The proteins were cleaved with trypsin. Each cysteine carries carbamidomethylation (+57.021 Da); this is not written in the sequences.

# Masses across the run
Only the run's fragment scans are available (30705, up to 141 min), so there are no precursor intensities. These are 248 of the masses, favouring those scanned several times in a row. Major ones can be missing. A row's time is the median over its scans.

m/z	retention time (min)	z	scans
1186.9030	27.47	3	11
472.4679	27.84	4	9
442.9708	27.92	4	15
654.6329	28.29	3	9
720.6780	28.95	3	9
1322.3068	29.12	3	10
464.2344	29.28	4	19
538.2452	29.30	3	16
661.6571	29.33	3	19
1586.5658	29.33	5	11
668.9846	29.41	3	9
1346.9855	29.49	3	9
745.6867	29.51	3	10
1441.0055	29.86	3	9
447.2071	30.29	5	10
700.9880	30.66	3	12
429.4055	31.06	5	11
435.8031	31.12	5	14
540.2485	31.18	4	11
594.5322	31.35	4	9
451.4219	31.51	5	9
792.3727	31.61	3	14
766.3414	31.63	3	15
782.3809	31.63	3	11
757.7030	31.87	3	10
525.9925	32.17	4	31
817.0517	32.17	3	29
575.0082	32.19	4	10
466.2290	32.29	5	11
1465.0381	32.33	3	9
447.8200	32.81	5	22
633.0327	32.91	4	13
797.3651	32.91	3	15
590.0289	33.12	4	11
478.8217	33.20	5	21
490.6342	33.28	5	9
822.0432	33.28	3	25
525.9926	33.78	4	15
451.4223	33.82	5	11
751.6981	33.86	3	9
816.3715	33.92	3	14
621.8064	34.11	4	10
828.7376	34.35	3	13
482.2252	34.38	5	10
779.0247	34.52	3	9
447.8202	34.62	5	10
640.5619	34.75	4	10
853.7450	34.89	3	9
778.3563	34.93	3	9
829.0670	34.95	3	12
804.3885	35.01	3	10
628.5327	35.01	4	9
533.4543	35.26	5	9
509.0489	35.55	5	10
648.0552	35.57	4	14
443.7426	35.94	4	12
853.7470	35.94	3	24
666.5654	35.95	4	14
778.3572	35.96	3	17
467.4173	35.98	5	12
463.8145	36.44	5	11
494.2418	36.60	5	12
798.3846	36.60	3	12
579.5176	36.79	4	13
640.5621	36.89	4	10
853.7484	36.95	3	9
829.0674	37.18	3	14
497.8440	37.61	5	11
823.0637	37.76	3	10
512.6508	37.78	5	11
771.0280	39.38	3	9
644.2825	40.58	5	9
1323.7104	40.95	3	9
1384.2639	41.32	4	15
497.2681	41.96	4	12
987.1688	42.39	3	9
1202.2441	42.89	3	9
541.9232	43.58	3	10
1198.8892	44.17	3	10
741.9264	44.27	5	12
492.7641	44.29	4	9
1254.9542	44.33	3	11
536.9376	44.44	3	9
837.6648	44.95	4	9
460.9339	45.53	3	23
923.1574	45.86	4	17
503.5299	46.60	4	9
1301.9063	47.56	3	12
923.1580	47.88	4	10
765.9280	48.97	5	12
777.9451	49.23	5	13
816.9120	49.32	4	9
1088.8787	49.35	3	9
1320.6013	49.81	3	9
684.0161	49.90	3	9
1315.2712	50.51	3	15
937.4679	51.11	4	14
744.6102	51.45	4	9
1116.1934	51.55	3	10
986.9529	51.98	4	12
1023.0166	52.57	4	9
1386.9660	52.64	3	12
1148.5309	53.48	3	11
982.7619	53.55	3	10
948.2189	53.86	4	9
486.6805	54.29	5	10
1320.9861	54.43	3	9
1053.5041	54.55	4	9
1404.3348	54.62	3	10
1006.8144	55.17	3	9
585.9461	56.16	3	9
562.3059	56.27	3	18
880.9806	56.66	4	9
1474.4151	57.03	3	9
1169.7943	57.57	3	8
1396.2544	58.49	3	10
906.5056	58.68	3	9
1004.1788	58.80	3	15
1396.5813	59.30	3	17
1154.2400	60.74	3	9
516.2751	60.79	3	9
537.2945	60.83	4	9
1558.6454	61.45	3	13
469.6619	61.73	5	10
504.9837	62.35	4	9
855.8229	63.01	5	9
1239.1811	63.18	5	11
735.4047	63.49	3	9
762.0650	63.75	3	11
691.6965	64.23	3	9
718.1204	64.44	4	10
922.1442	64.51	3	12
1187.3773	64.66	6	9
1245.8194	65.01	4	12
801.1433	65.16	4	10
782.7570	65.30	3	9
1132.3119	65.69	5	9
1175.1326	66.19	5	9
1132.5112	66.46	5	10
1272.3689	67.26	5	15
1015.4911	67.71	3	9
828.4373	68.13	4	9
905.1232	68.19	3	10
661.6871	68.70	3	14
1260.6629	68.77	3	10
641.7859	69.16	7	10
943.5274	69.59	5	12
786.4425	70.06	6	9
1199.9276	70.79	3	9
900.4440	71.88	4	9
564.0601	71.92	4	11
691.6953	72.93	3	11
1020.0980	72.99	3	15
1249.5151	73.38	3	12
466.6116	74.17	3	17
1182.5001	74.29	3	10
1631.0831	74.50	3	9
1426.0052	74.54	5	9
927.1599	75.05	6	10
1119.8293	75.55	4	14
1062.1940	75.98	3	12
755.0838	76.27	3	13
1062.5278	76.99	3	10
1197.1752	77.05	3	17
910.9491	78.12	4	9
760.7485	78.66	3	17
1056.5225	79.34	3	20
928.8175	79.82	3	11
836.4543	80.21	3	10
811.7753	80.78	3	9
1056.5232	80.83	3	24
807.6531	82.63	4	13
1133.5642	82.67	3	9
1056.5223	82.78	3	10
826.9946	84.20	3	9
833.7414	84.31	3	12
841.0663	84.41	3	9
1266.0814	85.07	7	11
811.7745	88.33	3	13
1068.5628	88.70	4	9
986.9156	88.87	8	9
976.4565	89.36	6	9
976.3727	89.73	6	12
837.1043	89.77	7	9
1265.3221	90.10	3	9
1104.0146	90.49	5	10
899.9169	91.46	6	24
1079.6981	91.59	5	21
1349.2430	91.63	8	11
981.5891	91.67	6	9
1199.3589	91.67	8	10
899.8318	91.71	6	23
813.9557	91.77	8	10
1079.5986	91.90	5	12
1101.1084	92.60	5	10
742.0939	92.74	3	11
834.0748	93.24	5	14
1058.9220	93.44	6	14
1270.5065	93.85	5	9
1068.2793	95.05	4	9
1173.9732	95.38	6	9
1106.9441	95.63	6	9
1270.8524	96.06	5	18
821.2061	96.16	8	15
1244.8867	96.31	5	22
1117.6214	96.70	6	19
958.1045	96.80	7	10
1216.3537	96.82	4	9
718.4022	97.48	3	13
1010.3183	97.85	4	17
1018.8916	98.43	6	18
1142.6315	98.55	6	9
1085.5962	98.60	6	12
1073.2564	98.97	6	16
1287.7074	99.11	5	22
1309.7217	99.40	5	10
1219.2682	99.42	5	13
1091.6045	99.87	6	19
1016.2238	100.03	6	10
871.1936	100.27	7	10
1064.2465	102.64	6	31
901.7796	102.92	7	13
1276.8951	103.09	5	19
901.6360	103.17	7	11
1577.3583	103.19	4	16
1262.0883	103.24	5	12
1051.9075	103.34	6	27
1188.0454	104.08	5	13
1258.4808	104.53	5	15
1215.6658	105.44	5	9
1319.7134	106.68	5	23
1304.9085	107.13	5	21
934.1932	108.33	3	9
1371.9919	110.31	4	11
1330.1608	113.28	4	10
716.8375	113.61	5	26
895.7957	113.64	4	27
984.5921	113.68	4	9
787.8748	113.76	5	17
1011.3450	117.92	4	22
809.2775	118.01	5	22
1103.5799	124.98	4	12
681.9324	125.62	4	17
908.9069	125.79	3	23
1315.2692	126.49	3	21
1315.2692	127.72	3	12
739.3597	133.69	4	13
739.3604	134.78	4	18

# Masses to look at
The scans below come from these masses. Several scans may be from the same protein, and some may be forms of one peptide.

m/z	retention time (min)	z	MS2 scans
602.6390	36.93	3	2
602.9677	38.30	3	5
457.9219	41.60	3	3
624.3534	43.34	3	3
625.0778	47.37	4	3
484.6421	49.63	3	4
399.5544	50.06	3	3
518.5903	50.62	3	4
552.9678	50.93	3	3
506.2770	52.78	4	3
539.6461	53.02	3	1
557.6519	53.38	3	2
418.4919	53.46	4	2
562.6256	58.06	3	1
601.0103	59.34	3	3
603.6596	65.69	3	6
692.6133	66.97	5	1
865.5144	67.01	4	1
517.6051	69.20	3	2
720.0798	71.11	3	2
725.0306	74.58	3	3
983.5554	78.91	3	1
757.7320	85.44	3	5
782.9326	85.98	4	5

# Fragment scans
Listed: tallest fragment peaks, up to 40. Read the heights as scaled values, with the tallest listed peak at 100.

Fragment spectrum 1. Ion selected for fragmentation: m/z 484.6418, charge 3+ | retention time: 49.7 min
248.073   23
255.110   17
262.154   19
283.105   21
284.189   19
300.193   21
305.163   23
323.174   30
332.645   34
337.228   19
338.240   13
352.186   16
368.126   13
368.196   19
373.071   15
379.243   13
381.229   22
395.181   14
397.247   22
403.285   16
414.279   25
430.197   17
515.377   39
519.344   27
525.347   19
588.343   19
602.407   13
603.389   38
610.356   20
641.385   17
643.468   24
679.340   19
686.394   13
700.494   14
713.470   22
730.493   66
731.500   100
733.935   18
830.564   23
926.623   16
Explained peaks:
* 283.105 = b3-NH3
* 414.279 = y3-NH3
* 643.468 = y5
* 713.470 = y6-NH3
* 730.493 = y6
* 926.623 = y8
Call: GNQLLPVSLVKRK - 90%

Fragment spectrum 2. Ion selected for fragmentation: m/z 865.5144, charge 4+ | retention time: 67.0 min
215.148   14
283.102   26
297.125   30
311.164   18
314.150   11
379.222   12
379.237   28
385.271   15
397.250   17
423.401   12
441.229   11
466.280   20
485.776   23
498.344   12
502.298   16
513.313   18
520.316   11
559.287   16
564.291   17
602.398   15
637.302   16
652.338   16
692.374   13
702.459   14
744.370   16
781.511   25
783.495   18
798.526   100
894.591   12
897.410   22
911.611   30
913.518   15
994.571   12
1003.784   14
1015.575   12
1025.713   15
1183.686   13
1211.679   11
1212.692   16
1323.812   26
Explained peaks:
* 314.150 = internal QGQ
* 397.250 = internal LPVS
* 485.776 = b9^2+
* 498.344 = y4-NH3
* 513.313 = b5
* 602.398 = y5
* 781.511 = y7-NH3
* 798.526 = y7
* 894.591 = y8-NH3
* 911.611 = y8
* 1323.812 = y12
Call: LLGQTSVDRLLQLSQGQAVKGNQLLPVSLVKR - 60%; alternatively none of these - 40%

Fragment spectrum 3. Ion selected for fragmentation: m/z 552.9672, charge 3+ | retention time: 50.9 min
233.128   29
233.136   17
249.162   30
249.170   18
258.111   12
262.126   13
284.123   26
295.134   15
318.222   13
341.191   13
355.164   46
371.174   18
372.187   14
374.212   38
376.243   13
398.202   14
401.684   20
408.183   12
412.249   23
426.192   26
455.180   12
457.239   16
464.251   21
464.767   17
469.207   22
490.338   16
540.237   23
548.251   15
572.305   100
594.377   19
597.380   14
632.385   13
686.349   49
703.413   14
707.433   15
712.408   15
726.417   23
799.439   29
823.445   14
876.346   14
Explained peaks:
* 258.111 = internal ADA
* 284.123 = internal PAD
* 355.164 = internal PADA
* 457.239 = y5-H2O
* 572.305 = y6
* 686.349 = y7
* 799.439 = y8
Call: MPQPYIKLNPADAAK - 60%; alternatively none of these - 40%

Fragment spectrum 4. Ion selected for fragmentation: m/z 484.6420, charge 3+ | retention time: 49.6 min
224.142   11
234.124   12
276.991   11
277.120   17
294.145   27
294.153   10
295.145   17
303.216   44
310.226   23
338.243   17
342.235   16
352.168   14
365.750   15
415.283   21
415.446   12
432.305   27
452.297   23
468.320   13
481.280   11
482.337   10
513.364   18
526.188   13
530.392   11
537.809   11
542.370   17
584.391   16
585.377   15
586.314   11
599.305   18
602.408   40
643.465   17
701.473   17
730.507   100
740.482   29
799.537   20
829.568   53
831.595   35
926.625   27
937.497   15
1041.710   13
Same precursor as scan 1 and at about the same time. The peaks in common include scan 1's y5, y6 and y8.
Explained peaks:
* 303.216 = y2
* 365.750 = y6^2+
* 415.283 = y7^2+
* 513.364 = y4-NH3
* 643.465 = y5
* 730.507 = y6
* 829.568 = y7
* 926.625 = y8
Call: GNQLLPVSLVKRK - 90%

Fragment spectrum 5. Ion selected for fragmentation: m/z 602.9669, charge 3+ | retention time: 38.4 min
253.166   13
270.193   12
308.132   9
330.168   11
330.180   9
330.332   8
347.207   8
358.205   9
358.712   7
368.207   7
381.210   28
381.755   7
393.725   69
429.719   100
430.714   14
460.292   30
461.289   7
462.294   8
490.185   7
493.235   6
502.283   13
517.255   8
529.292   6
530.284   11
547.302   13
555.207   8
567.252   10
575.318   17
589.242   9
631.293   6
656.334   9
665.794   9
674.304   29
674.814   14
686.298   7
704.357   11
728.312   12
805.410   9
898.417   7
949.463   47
Explained peaks:
* 253.166 = b2-NH3
* 270.193 = b2
* 330.168 = internal DLT
* 330.180 = y3-NH3
* 347.207 = y3
* 429.719 = b7^2+
* 460.292 = y4
* 493.235 = b9-NH3^2+
* 502.283 = a4
* 530.284 = b4
* 575.318 = y5
* 665.794 = b12-NH3^2+
* 674.304 = b12^2+
* 704.357 = y6
* 805.410 = y7
* 898.417 = b8-NH3
* 949.463 = y9
Call: LRMERGN[Deamidated]GSTEDLTAR - 98%

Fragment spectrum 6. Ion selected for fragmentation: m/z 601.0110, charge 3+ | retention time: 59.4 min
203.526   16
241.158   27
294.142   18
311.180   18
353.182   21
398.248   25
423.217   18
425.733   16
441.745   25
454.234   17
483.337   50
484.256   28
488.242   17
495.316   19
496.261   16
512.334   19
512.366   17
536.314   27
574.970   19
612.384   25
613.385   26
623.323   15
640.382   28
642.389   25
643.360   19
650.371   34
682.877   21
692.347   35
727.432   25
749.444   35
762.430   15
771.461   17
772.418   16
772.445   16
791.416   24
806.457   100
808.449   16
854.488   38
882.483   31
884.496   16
Explained peaks:
* 398.248 = b3
* 441.745 = b7^2+
* 536.314 = y4
* 612.384 = a5
* 640.382 = b5
* 650.371 = y5
* 749.444 = y6
* 806.457 = y7
* 854.488 = a7
* 882.483 = b7
Call: IRQLENQLGVNLFTR - 99%

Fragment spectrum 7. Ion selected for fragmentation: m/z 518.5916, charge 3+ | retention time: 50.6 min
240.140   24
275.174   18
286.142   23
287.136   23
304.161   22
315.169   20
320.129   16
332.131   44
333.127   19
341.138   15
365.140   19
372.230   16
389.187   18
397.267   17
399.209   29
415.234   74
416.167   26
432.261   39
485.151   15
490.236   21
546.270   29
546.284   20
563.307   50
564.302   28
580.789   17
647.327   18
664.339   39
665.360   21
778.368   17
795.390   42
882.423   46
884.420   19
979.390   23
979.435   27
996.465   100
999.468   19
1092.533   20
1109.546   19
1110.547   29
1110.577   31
Explained peaks:
* 287.136 = y2-NH3
* 304.161 = y2
* 315.169 = internal INS
* 320.129 = internal SMT
* 332.131 = b3
* 333.127 = internal NSM
* 389.187 = y6-H2O^2+
* 415.234 = y3-NH3
* 432.261 = y3
* 490.236 = internal TMKE
* 546.270 = y4-NH3
* 563.307 = y4
* 647.327 = y11^2+
* 664.339 = y5
* 778.368 = y6-NH3
* 795.390 = y6
* 882.423 = y7
* 979.435 = y8-NH3
* 996.465 = y8
* 1092.533 = y9-NH3
* 1109.546 = y9
Call: MEAIINSMTMKER - 99%

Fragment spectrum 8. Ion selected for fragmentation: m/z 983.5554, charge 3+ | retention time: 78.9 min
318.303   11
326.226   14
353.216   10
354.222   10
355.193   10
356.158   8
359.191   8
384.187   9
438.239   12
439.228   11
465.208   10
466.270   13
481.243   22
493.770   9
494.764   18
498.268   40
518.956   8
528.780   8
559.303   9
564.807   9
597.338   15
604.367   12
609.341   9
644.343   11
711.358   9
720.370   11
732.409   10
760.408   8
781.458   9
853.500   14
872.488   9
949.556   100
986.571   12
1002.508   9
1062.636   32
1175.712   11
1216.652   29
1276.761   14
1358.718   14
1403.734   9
Explained peaks:
* 384.187 = y3-NH3
* 466.270 = y9-H2O^2+
* 481.243 = y4-NH3
* 493.770 = b9^2+
* 498.268 = y4
* 597.338 = y5
* 644.343 = b12^2+
* 781.458 = y7
* 872.488 = b8
* 949.556 = y9
* 1062.636 = y10
* 1175.712 = y11
* 1216.652 = b11
* 1276.761 = y12
* 1358.718 = b13
Call: ATSLETLRNMVAAGSGITLLPALAVPPER - 90%

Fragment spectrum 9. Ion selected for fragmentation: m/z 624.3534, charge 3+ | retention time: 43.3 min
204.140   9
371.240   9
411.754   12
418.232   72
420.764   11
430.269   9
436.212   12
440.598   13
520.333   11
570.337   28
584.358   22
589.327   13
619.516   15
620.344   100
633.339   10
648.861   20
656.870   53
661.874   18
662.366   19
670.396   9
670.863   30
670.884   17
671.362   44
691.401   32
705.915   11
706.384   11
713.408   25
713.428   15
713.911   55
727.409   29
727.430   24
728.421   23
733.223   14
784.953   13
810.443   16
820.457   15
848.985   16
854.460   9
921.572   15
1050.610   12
Explained peaks:
* 371.240 = b3
* 411.754 = b7-NH3^2+
* 418.232 = y4
* 570.337 = b5
* 620.344 = b11^2+
* 670.863 = b12^2+
* 671.362 = b12^2+ isotope
* 727.409 = b13^2+
* 810.443 = b15-H2O^2+
* 854.460 = b16-NH3^2+
* 921.572 = b8-NH3
* 1050.610 = b9-NH3
Call: TLRQAIRVEGDTLPSSK - 90%

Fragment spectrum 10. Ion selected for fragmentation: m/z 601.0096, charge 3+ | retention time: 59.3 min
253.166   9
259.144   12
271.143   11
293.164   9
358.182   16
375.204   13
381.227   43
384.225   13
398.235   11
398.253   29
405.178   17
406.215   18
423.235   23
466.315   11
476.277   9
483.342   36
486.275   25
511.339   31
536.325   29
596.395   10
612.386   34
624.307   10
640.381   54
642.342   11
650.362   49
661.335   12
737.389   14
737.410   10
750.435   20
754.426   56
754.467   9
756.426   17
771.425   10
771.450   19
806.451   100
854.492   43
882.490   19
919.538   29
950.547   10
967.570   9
Same precursor as scan 6 and at about the same time. Recurring here: that scan's b3, b5, b7, y4, y5 and y7.
Explained peaks:
* 253.166 = b2-NH3
* 259.144 = y2-NH3
* 271.143 = internal GVN
* 375.204 = internal NLF
* 381.227 = b3-NH3
* 384.225 = internal LGVN
* 398.253 = b3
* 406.215 = y3-NH3
* 423.235 = y3
* 483.342 = a4
* 511.339 = b4
* 536.325 = y4
* 612.386 = a5
* 640.381 = b5
* 650.362 = y5
* 737.389 = b6-NH3
* 754.426 = b6
* 806.451 = y7
* 854.492 = a7
* 882.490 = b7
* 919.538 = y8
Call: IRQLENQLGVNLFTR - 99%

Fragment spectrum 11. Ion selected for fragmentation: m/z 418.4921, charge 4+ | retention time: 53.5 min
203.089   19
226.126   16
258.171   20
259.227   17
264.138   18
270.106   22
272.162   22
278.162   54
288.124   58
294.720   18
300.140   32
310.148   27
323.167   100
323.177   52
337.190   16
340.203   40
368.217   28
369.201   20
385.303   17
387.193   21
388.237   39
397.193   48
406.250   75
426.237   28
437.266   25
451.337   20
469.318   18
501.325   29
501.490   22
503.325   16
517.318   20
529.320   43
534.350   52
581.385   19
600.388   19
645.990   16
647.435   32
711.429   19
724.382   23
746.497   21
Explained peaks:
* 203.089 = b2
* 272.162 = internal ISA
* 288.124 = internal SAE
* 300.140 = b3
* 323.177 = internal PPQ
* 369.201 = a4
* 387.193 = internal SAEV
* 397.193 = b4
* 406.250 = y3
* 426.237 = internal PQIS
* 501.325 = internal LKKM
* 517.318 = y9^2+
* 534.350 = y4
* 647.435 = y5
* 746.497 = y6
Call: MAPPQISAEVLKKMK - 99%

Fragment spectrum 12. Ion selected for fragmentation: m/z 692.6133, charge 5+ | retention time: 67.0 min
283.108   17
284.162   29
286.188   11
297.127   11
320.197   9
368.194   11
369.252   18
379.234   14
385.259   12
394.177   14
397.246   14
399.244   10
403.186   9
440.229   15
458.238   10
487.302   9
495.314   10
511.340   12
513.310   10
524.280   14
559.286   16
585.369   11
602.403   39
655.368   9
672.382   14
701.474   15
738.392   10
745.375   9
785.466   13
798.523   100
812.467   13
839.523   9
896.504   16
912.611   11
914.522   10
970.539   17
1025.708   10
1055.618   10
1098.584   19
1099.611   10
Explained peaks:
* 284.162 = internal PVS
* 286.188 = y2-NH3
* 385.259 = y3-NH3
* 397.246 = internal LPVS
* 403.186 = internal TSVD
* 458.238 = internal SVDR
* 511.340 = internal RLLQ
* 513.310 = b5
* 602.403 = y5
* 701.474 = y6
* 798.523 = y7
* 970.539 = b9
Call: LLGQTSVDRLLQLSQGQAVKGNQLLPVSLVKR - 60%; alternatively none of these - 40%

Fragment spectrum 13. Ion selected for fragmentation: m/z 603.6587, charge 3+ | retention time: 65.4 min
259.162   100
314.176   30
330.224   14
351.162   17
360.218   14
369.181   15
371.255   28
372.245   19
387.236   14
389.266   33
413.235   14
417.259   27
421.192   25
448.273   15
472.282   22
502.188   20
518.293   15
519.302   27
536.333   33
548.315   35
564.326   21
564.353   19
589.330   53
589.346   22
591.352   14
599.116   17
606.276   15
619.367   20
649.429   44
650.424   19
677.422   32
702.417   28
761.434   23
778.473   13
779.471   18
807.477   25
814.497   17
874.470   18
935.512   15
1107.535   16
Explained peaks:
* 389.266 = a3
* 417.259 = b3
* 518.293 = y4
* 536.333 = a4
* 564.326 = b4
* 589.330 = y5
* 677.422 = b5
* 702.417 = y6
* 874.470 = y8
* 935.512 = b7
* 1107.535 = b9
Call: RFIFLEEGDIAEITR - 99%

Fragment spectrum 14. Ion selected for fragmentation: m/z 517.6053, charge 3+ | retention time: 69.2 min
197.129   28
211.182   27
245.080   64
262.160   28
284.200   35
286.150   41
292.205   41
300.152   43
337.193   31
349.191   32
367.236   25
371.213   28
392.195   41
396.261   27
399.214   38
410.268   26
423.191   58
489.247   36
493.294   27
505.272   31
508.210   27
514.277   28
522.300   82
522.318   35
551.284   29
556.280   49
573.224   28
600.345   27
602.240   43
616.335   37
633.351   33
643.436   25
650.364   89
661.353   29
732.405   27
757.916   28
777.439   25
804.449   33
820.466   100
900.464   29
Explained peaks:
* 284.200 = internal LGI
* 392.195 = y3-NH3
* 505.272 = y4-NH3
* 522.300 = y4
* 650.364 = y5
* 820.466 = y7
Call: MLEDELGIQIFSR - 90%

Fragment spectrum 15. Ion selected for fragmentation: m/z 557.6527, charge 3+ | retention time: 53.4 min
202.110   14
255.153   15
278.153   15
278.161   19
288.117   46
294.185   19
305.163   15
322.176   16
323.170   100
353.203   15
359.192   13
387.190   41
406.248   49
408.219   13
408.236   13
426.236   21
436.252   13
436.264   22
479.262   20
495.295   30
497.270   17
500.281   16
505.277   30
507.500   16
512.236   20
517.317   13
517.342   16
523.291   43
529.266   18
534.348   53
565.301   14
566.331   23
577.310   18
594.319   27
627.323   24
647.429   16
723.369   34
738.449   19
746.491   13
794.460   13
Same neutral mass as scan 11, in a different charge state and at about the same time. Recurring here: that scan's y3, y4, y5, y6 and y9^2+.
Explained peaks:
* 278.153 = y2
* 406.248 = y3
* 517.317 = y9^2+
* 534.348 = y4
* 647.429 = y5
* 746.491 = y6
Call: MAPPQISAEVLKKMK - 90%

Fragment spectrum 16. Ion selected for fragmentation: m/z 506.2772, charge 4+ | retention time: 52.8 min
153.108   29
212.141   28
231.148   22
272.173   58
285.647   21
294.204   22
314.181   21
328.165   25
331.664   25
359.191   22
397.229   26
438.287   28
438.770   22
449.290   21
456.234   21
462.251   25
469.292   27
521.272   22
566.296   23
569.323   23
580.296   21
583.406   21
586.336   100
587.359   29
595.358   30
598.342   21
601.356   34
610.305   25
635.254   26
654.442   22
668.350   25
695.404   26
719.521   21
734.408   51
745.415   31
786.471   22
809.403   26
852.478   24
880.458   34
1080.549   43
Explained peaks:
* 272.173 = y2
* 586.336 = y5
* 880.458 = y7
* 1080.549 = y9
Call: MPMVQKKVAEFFGKEPR - 90%

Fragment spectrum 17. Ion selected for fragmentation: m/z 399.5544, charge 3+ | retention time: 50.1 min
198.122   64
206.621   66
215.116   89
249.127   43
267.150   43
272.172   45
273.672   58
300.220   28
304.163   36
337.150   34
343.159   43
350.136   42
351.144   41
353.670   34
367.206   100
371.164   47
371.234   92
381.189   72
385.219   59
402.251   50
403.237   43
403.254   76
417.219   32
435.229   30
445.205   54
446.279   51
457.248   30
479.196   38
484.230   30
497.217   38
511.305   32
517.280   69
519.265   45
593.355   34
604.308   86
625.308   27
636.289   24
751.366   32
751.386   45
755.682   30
Explained peaks:
* 215.116 = y2-NH3
* 350.136 = internal FSD
* 385.219 = y4-NH3
* 402.251 = y4
* 446.279 = b4
* 517.280 = y5
* 593.355 = b5
* 604.308 = y6
* 751.366 = y7
Call: VAKFFSDIGGR - 90%

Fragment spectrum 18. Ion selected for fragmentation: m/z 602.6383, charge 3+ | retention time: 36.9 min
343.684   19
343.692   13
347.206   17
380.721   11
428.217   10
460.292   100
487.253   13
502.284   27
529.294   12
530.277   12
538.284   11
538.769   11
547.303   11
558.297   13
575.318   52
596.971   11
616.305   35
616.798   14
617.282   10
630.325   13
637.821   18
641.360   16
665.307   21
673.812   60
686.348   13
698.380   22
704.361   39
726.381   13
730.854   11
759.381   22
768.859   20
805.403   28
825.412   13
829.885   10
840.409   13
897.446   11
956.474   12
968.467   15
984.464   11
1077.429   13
Compared with scan 5, the neutral mass is about 0.99 Da lighter. Shared peaks include scan 5's b4, y3, y4, y5, y6 and y7. Shifted by that mass, divided by the ion's charge: scan 5's b12^2+ to 673.812.
Explained peaks:
* 343.684 = y6-H2O^2+
* 343.692 = b5^2+
* 347.206 = y3
* 460.292 = y4
* 502.284 = a4
* 530.277 = b4
* 558.297 = y5-NH3
* 575.318 = y5
* 596.971 = parent-NH3^3+
* 616.305 = b11^2+
* 665.307 = b12-NH3^2+
* 673.812 = b12^2+
* 686.348 = y6-H2O
* 704.361 = y6
* 726.381 = b6-NH3
* 768.859 = y14^2+
* 805.403 = y7
* 840.409 = b7-NH3
* 897.446 = b8-NH3
* 984.464 = b9-NH3
Call: LRMERGNGSTEDLTAR - 99%

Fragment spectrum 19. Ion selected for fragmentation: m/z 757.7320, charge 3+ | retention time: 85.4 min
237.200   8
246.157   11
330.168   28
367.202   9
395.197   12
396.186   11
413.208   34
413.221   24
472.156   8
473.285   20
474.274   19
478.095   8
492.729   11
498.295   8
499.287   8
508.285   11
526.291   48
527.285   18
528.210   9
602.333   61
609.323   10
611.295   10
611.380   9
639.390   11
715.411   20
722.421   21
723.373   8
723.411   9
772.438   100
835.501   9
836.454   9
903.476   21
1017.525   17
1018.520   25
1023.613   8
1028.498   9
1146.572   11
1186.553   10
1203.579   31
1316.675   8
Explained peaks:
* 246.157 = y2
* 330.168 = internal SEL
* 395.197 = b4-NH3
* 413.208 = internal PVSE
* 473.285 = y4
* 526.291 = internal PVSEL
* 602.333 = y5
* 715.411 = y6
* 723.373 = b7-H2O
* 772.438 = y7
* 836.454 = b8-H2O
* 903.476 = y8
* 1017.525 = y9
* 1146.572 = y10
* 1186.553 = y11-NH3
* 1203.579 = y11
* 1316.675 = y12
Call: NTPVSELITLGENMGLENLAR - 99%

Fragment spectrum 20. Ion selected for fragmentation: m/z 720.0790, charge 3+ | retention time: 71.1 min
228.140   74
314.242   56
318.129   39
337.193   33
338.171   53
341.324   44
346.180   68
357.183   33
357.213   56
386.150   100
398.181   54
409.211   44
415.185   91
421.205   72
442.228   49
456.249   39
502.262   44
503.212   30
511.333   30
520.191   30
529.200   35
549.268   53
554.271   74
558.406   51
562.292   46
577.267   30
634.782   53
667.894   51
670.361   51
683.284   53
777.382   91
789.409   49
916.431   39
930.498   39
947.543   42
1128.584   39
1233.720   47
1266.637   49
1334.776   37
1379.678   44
Explained peaks:
* 511.333 = b5
* 558.406 = y5
* 667.894 = y12^2+
* 1233.720 = y11
* 1334.776 = y12
Call: AVNLLPSETVQDIYGIVAKK - 60%; alternatively none of these - 40%

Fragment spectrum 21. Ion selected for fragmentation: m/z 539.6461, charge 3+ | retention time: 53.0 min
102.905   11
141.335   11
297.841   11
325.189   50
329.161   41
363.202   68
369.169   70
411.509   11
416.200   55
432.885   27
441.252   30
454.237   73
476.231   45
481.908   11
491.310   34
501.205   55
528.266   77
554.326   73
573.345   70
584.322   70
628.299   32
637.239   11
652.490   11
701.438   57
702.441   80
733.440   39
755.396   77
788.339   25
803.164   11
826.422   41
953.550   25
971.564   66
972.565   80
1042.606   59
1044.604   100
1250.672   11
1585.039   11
Explained peaks:
* 573.345 = y5
* 701.438 = y6
* 953.550 = y9-H2O
* 971.564 = y9
* 972.565 = y9 isotope
* 1042.606 = y10
* 1044.604 = b11
Call: AFSGIVAGNVKEVGIR - 85%; alternatively none of these - 15%

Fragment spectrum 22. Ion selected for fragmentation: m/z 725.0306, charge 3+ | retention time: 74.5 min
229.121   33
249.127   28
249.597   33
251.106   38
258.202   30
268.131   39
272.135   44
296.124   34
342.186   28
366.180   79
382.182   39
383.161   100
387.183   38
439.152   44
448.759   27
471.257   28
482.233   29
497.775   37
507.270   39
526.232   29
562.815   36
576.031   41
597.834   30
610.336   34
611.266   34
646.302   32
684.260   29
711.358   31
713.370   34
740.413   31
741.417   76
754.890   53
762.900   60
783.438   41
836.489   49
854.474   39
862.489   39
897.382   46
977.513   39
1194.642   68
Explained peaks:
* 448.759 = y7^2+
* 562.815 = y9^2+
* 762.900 = y13^2+
* 783.438 = y6
* 1194.642 = y10-NH3
Call: VWTFDPSESIDIAFFSRR - 60%; alternatively none of these - 40%

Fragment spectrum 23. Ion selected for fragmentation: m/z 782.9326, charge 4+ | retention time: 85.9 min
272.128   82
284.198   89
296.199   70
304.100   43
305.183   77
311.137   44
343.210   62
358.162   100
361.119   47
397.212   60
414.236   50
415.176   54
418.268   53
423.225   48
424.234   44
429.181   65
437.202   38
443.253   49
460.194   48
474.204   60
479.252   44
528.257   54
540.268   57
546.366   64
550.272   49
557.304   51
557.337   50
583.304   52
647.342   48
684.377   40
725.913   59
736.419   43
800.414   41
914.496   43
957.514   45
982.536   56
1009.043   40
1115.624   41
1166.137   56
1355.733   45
Explained peaks:
* 284.198 = b3
* 305.183 = y3
* 418.268 = y4
* 546.366 = y5
* 1009.043 = y18^2+
Call: ILGMGDVLSLIEDIESKVDRAQAEKLASK - 60%; alternatively none of these - 40%

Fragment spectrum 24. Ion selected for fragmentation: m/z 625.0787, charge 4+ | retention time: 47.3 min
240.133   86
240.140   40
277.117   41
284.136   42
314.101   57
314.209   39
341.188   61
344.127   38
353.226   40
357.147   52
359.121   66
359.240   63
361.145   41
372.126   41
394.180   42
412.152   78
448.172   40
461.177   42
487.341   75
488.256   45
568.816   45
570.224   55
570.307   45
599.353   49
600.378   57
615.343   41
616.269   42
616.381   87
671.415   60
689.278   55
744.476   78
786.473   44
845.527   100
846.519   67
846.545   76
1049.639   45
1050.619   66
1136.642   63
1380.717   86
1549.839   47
Explained peaks:
* 314.209 = b3
* 359.240 = y3
* 487.341 = y4
* 568.816 = y10^2+
* 599.353 = y5-NH3
* 616.381 = y5
* 744.476 = y6
* 845.527 = y7
* 1136.642 = y10
* 1380.717 = y12
Call: VITASDSSGTVVDESGFTKEKLAR - 90%

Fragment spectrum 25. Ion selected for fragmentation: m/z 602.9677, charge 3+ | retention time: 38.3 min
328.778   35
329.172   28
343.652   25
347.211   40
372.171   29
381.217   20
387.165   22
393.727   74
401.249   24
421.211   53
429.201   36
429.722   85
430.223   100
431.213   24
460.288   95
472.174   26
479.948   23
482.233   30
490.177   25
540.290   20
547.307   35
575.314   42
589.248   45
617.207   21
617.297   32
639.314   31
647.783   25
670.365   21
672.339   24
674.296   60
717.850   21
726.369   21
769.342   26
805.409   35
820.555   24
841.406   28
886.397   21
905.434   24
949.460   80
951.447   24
Same precursor as scan 5 and at about the same time. The peaks in common include scan 5's b7^2+, b12^2+, y4, y5, y7 and y9.
Explained peaks:
* 421.211 = b7-NH3^2+
* 429.722 = b7^2+
* 460.288 = y4
* 575.314 = y5
* 639.314 = y12^2+
* 674.296 = b12^2+
* 726.369 = b6-NH3
* 769.342 = y14^2+
* 805.409 = y7
* 841.406 = b7-NH3
* 949.460 = y9
Call: LRMERGN[Deamidated]GSTEDLTAR - 90%

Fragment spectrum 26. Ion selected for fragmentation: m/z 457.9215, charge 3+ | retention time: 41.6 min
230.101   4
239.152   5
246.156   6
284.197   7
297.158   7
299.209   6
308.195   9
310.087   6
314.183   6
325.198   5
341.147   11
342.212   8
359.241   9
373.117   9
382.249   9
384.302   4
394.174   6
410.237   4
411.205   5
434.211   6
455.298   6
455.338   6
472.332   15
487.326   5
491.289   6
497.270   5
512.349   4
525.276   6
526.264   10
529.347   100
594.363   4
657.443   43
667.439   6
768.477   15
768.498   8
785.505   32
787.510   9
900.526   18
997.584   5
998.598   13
Explained peaks:
* 246.156 = y2
* 284.197 = internal GLI
* 299.209 = internal KGL
* 314.183 = internal QKG
* 341.147 = internal PDQ
* 342.212 = y3-NH3
* 359.241 = y3
* 373.117 = internal CPD
* 455.298 = y4-NH3
* 472.332 = y4
* 526.264 = internal PDQKG
* 529.347 = y5
* 657.443 = y6
* 768.477 = y7-NH3
* 785.505 = y7
* 900.526 = y8
* 997.584 = y9
Call: TICPDQKGLIAR - 99%

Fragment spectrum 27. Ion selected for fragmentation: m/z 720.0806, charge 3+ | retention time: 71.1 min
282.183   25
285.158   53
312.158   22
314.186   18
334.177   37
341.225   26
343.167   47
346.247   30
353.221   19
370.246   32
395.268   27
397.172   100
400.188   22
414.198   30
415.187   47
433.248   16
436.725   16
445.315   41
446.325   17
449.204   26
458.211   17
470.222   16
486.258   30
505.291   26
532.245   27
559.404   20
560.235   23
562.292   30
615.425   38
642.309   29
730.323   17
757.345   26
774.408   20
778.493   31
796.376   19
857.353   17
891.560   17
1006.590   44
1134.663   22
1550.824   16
Explained peaks:
* 285.158 = b3
* 334.177 = internal IYG
* 346.247 = y3
* 415.187 = internal PSET
* 433.248 = internal YGIV
* 445.315 = y4
* 449.204 = internal DIYG
* 615.425 = y6
* 642.309 = internal PSETVQ
* 778.493 = y7
* 891.560 = y8
* 1006.590 = y9
* 1134.663 = y10
* 1550.824 = y14
Call: AVNLLPSETVQDIYGIVAKK - 90%

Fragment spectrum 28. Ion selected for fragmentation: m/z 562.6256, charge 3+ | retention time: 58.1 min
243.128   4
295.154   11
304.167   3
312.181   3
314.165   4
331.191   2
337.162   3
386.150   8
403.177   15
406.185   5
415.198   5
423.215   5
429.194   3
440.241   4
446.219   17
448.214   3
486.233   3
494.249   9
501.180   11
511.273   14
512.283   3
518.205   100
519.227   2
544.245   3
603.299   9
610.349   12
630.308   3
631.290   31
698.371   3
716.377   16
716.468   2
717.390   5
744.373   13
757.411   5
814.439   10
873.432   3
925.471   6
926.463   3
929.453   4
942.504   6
Explained peaks:
* 295.154 = y2-NH3
* 304.167 = internal GFV
* 312.181 = y2
* 337.162 = internal AQH
* 386.150 = b3-NH3
* 403.177 = b3
* 423.215 = y3-NH3
* 440.241 = y3
* 494.249 = y4-NH3
* 501.180 = b4-NH3
* 511.273 = y4
* 518.205 = b4
* 603.299 = a5
* 610.349 = y5
* 631.290 = b5
* 716.377 = a6
* 744.373 = b6
* 757.411 = y6
* 814.439 = y7
* 925.471 = y8-NH3
* 929.453 = b8
* 942.504 = y8
Call: RMDDLLQGFVAQHR - 99%

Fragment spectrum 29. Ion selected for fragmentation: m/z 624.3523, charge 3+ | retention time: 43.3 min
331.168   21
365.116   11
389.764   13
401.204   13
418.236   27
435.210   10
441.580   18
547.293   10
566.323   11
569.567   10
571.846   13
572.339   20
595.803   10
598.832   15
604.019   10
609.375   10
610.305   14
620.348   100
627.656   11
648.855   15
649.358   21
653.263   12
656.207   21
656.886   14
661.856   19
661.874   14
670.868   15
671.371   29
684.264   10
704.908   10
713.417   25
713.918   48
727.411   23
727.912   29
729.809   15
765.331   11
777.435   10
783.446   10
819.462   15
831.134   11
The same precursor as scan 9 and at about the same time. Recurring here: scan 9's b11^2+, b12^2+, b13^2+ and y4.
Explained peaks:
* 401.204 = y4-NH3
* 418.236 = y4
* 620.348 = b11^2+
* 661.856 = b12-H2O^2+
* 670.868 = b12^2+
* 727.411 = b13^2+
* 727.912 = b13^2+ isotope
* 819.462 = b15^2+
Call: TLRQAIRVEGDTLPSSK - 90%

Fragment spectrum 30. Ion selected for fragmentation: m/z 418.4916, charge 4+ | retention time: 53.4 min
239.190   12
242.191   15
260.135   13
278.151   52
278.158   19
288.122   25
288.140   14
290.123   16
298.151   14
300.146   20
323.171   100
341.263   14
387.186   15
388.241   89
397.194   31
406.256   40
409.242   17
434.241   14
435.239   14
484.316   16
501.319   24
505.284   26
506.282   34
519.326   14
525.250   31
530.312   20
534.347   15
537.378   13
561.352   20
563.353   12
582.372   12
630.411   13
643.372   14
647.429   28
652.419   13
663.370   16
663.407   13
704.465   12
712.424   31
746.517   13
The same neutral mass as scan 15, in a different charge state and at about the same time. Shared peaks include scan 15's y2, y3, y4 and y5.
Explained peaks:
* 278.151 = y2
* 288.122 = internal SAE
* 323.171 = internal PPQ
* 387.186 = internal SAEV
* 388.241 = y3-H2O
* 397.194 = b4
* 406.256 = y3
* 525.250 = b5
* 534.347 = y4
* 630.411 = y5-NH3
* 647.429 = y5
Call: MAPPQISAEVLKKMK - 90%

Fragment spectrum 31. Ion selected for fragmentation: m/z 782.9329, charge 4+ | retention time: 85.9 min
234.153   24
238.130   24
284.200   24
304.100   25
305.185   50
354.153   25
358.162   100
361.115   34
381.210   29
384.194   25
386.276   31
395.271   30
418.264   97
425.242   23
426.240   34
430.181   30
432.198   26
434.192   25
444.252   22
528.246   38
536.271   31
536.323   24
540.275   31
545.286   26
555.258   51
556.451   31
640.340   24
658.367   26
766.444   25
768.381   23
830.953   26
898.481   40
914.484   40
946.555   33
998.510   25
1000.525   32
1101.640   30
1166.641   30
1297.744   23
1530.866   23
Explained peaks:
* 284.200 = b3
* 305.185 = y3
* 358.162 = internal IED
* 418.264 = y4
* 658.367 = y12^2+
* 898.481 = b17-H2O^2+
* 1000.525 = y18-NH3^2+
* 1101.640 = y10
* 1297.744 = y12-H2O
* 1530.866 = y14
Call: ILGMGDVLSLIEDIESKVDRAQAEKLASK - 60%; alternatively none of these - 40%

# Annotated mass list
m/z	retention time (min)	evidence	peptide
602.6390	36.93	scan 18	LRMERGNGSTEDLTAR
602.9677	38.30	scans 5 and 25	LRMERGN[Deamidated]GSTEDLTAR
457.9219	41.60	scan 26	TICPDQKGLIAR
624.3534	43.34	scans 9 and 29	TLRQAIRVEGDTLPSSK
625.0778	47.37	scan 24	VITASDSSGTVVDESGFTKEKLAR
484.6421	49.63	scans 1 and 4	GNQLLPVSLVKRK
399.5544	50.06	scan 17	VAKFFSDIGGR
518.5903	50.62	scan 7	MEAIINSMTMKER
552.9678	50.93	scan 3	MPQPYIKLNPADAAK (uncertain)
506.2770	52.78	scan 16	MPMVQKKVAEFFGKEPR
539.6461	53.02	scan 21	AFSGIVAGNVKEVGIR
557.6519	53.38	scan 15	MAPPQISAEVLKKMK
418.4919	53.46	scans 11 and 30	MAPPQISAEVLKKMK
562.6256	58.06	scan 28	RMDDLLQGFVAQHR
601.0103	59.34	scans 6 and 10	IRQLENQLGVNLFTR
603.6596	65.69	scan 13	RFIFLEEGDIAEITR
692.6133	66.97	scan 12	LLGQTSVDRLLQLSQGQAVKGNQLLPVSLVKR (uncertain)
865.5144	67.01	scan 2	LLGQTSVDRLLQLSQGQAVKGNQLLPVSLVKR (uncertain)
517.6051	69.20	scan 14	MLEDELGIQIFSR
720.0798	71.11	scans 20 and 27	AVNLLPSETVQDIYGIVAKK
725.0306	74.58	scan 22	VWTFDPSESIDIAFFSRR (uncertain)
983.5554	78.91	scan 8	ATSLETLRNMVAAGSGITLLPALAVPPER
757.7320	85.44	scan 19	NTPVSELITLGENMGLENLAR
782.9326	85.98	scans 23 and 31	ILGMGDVLSLIEDIESKVDRAQAEKLASK (uncertain)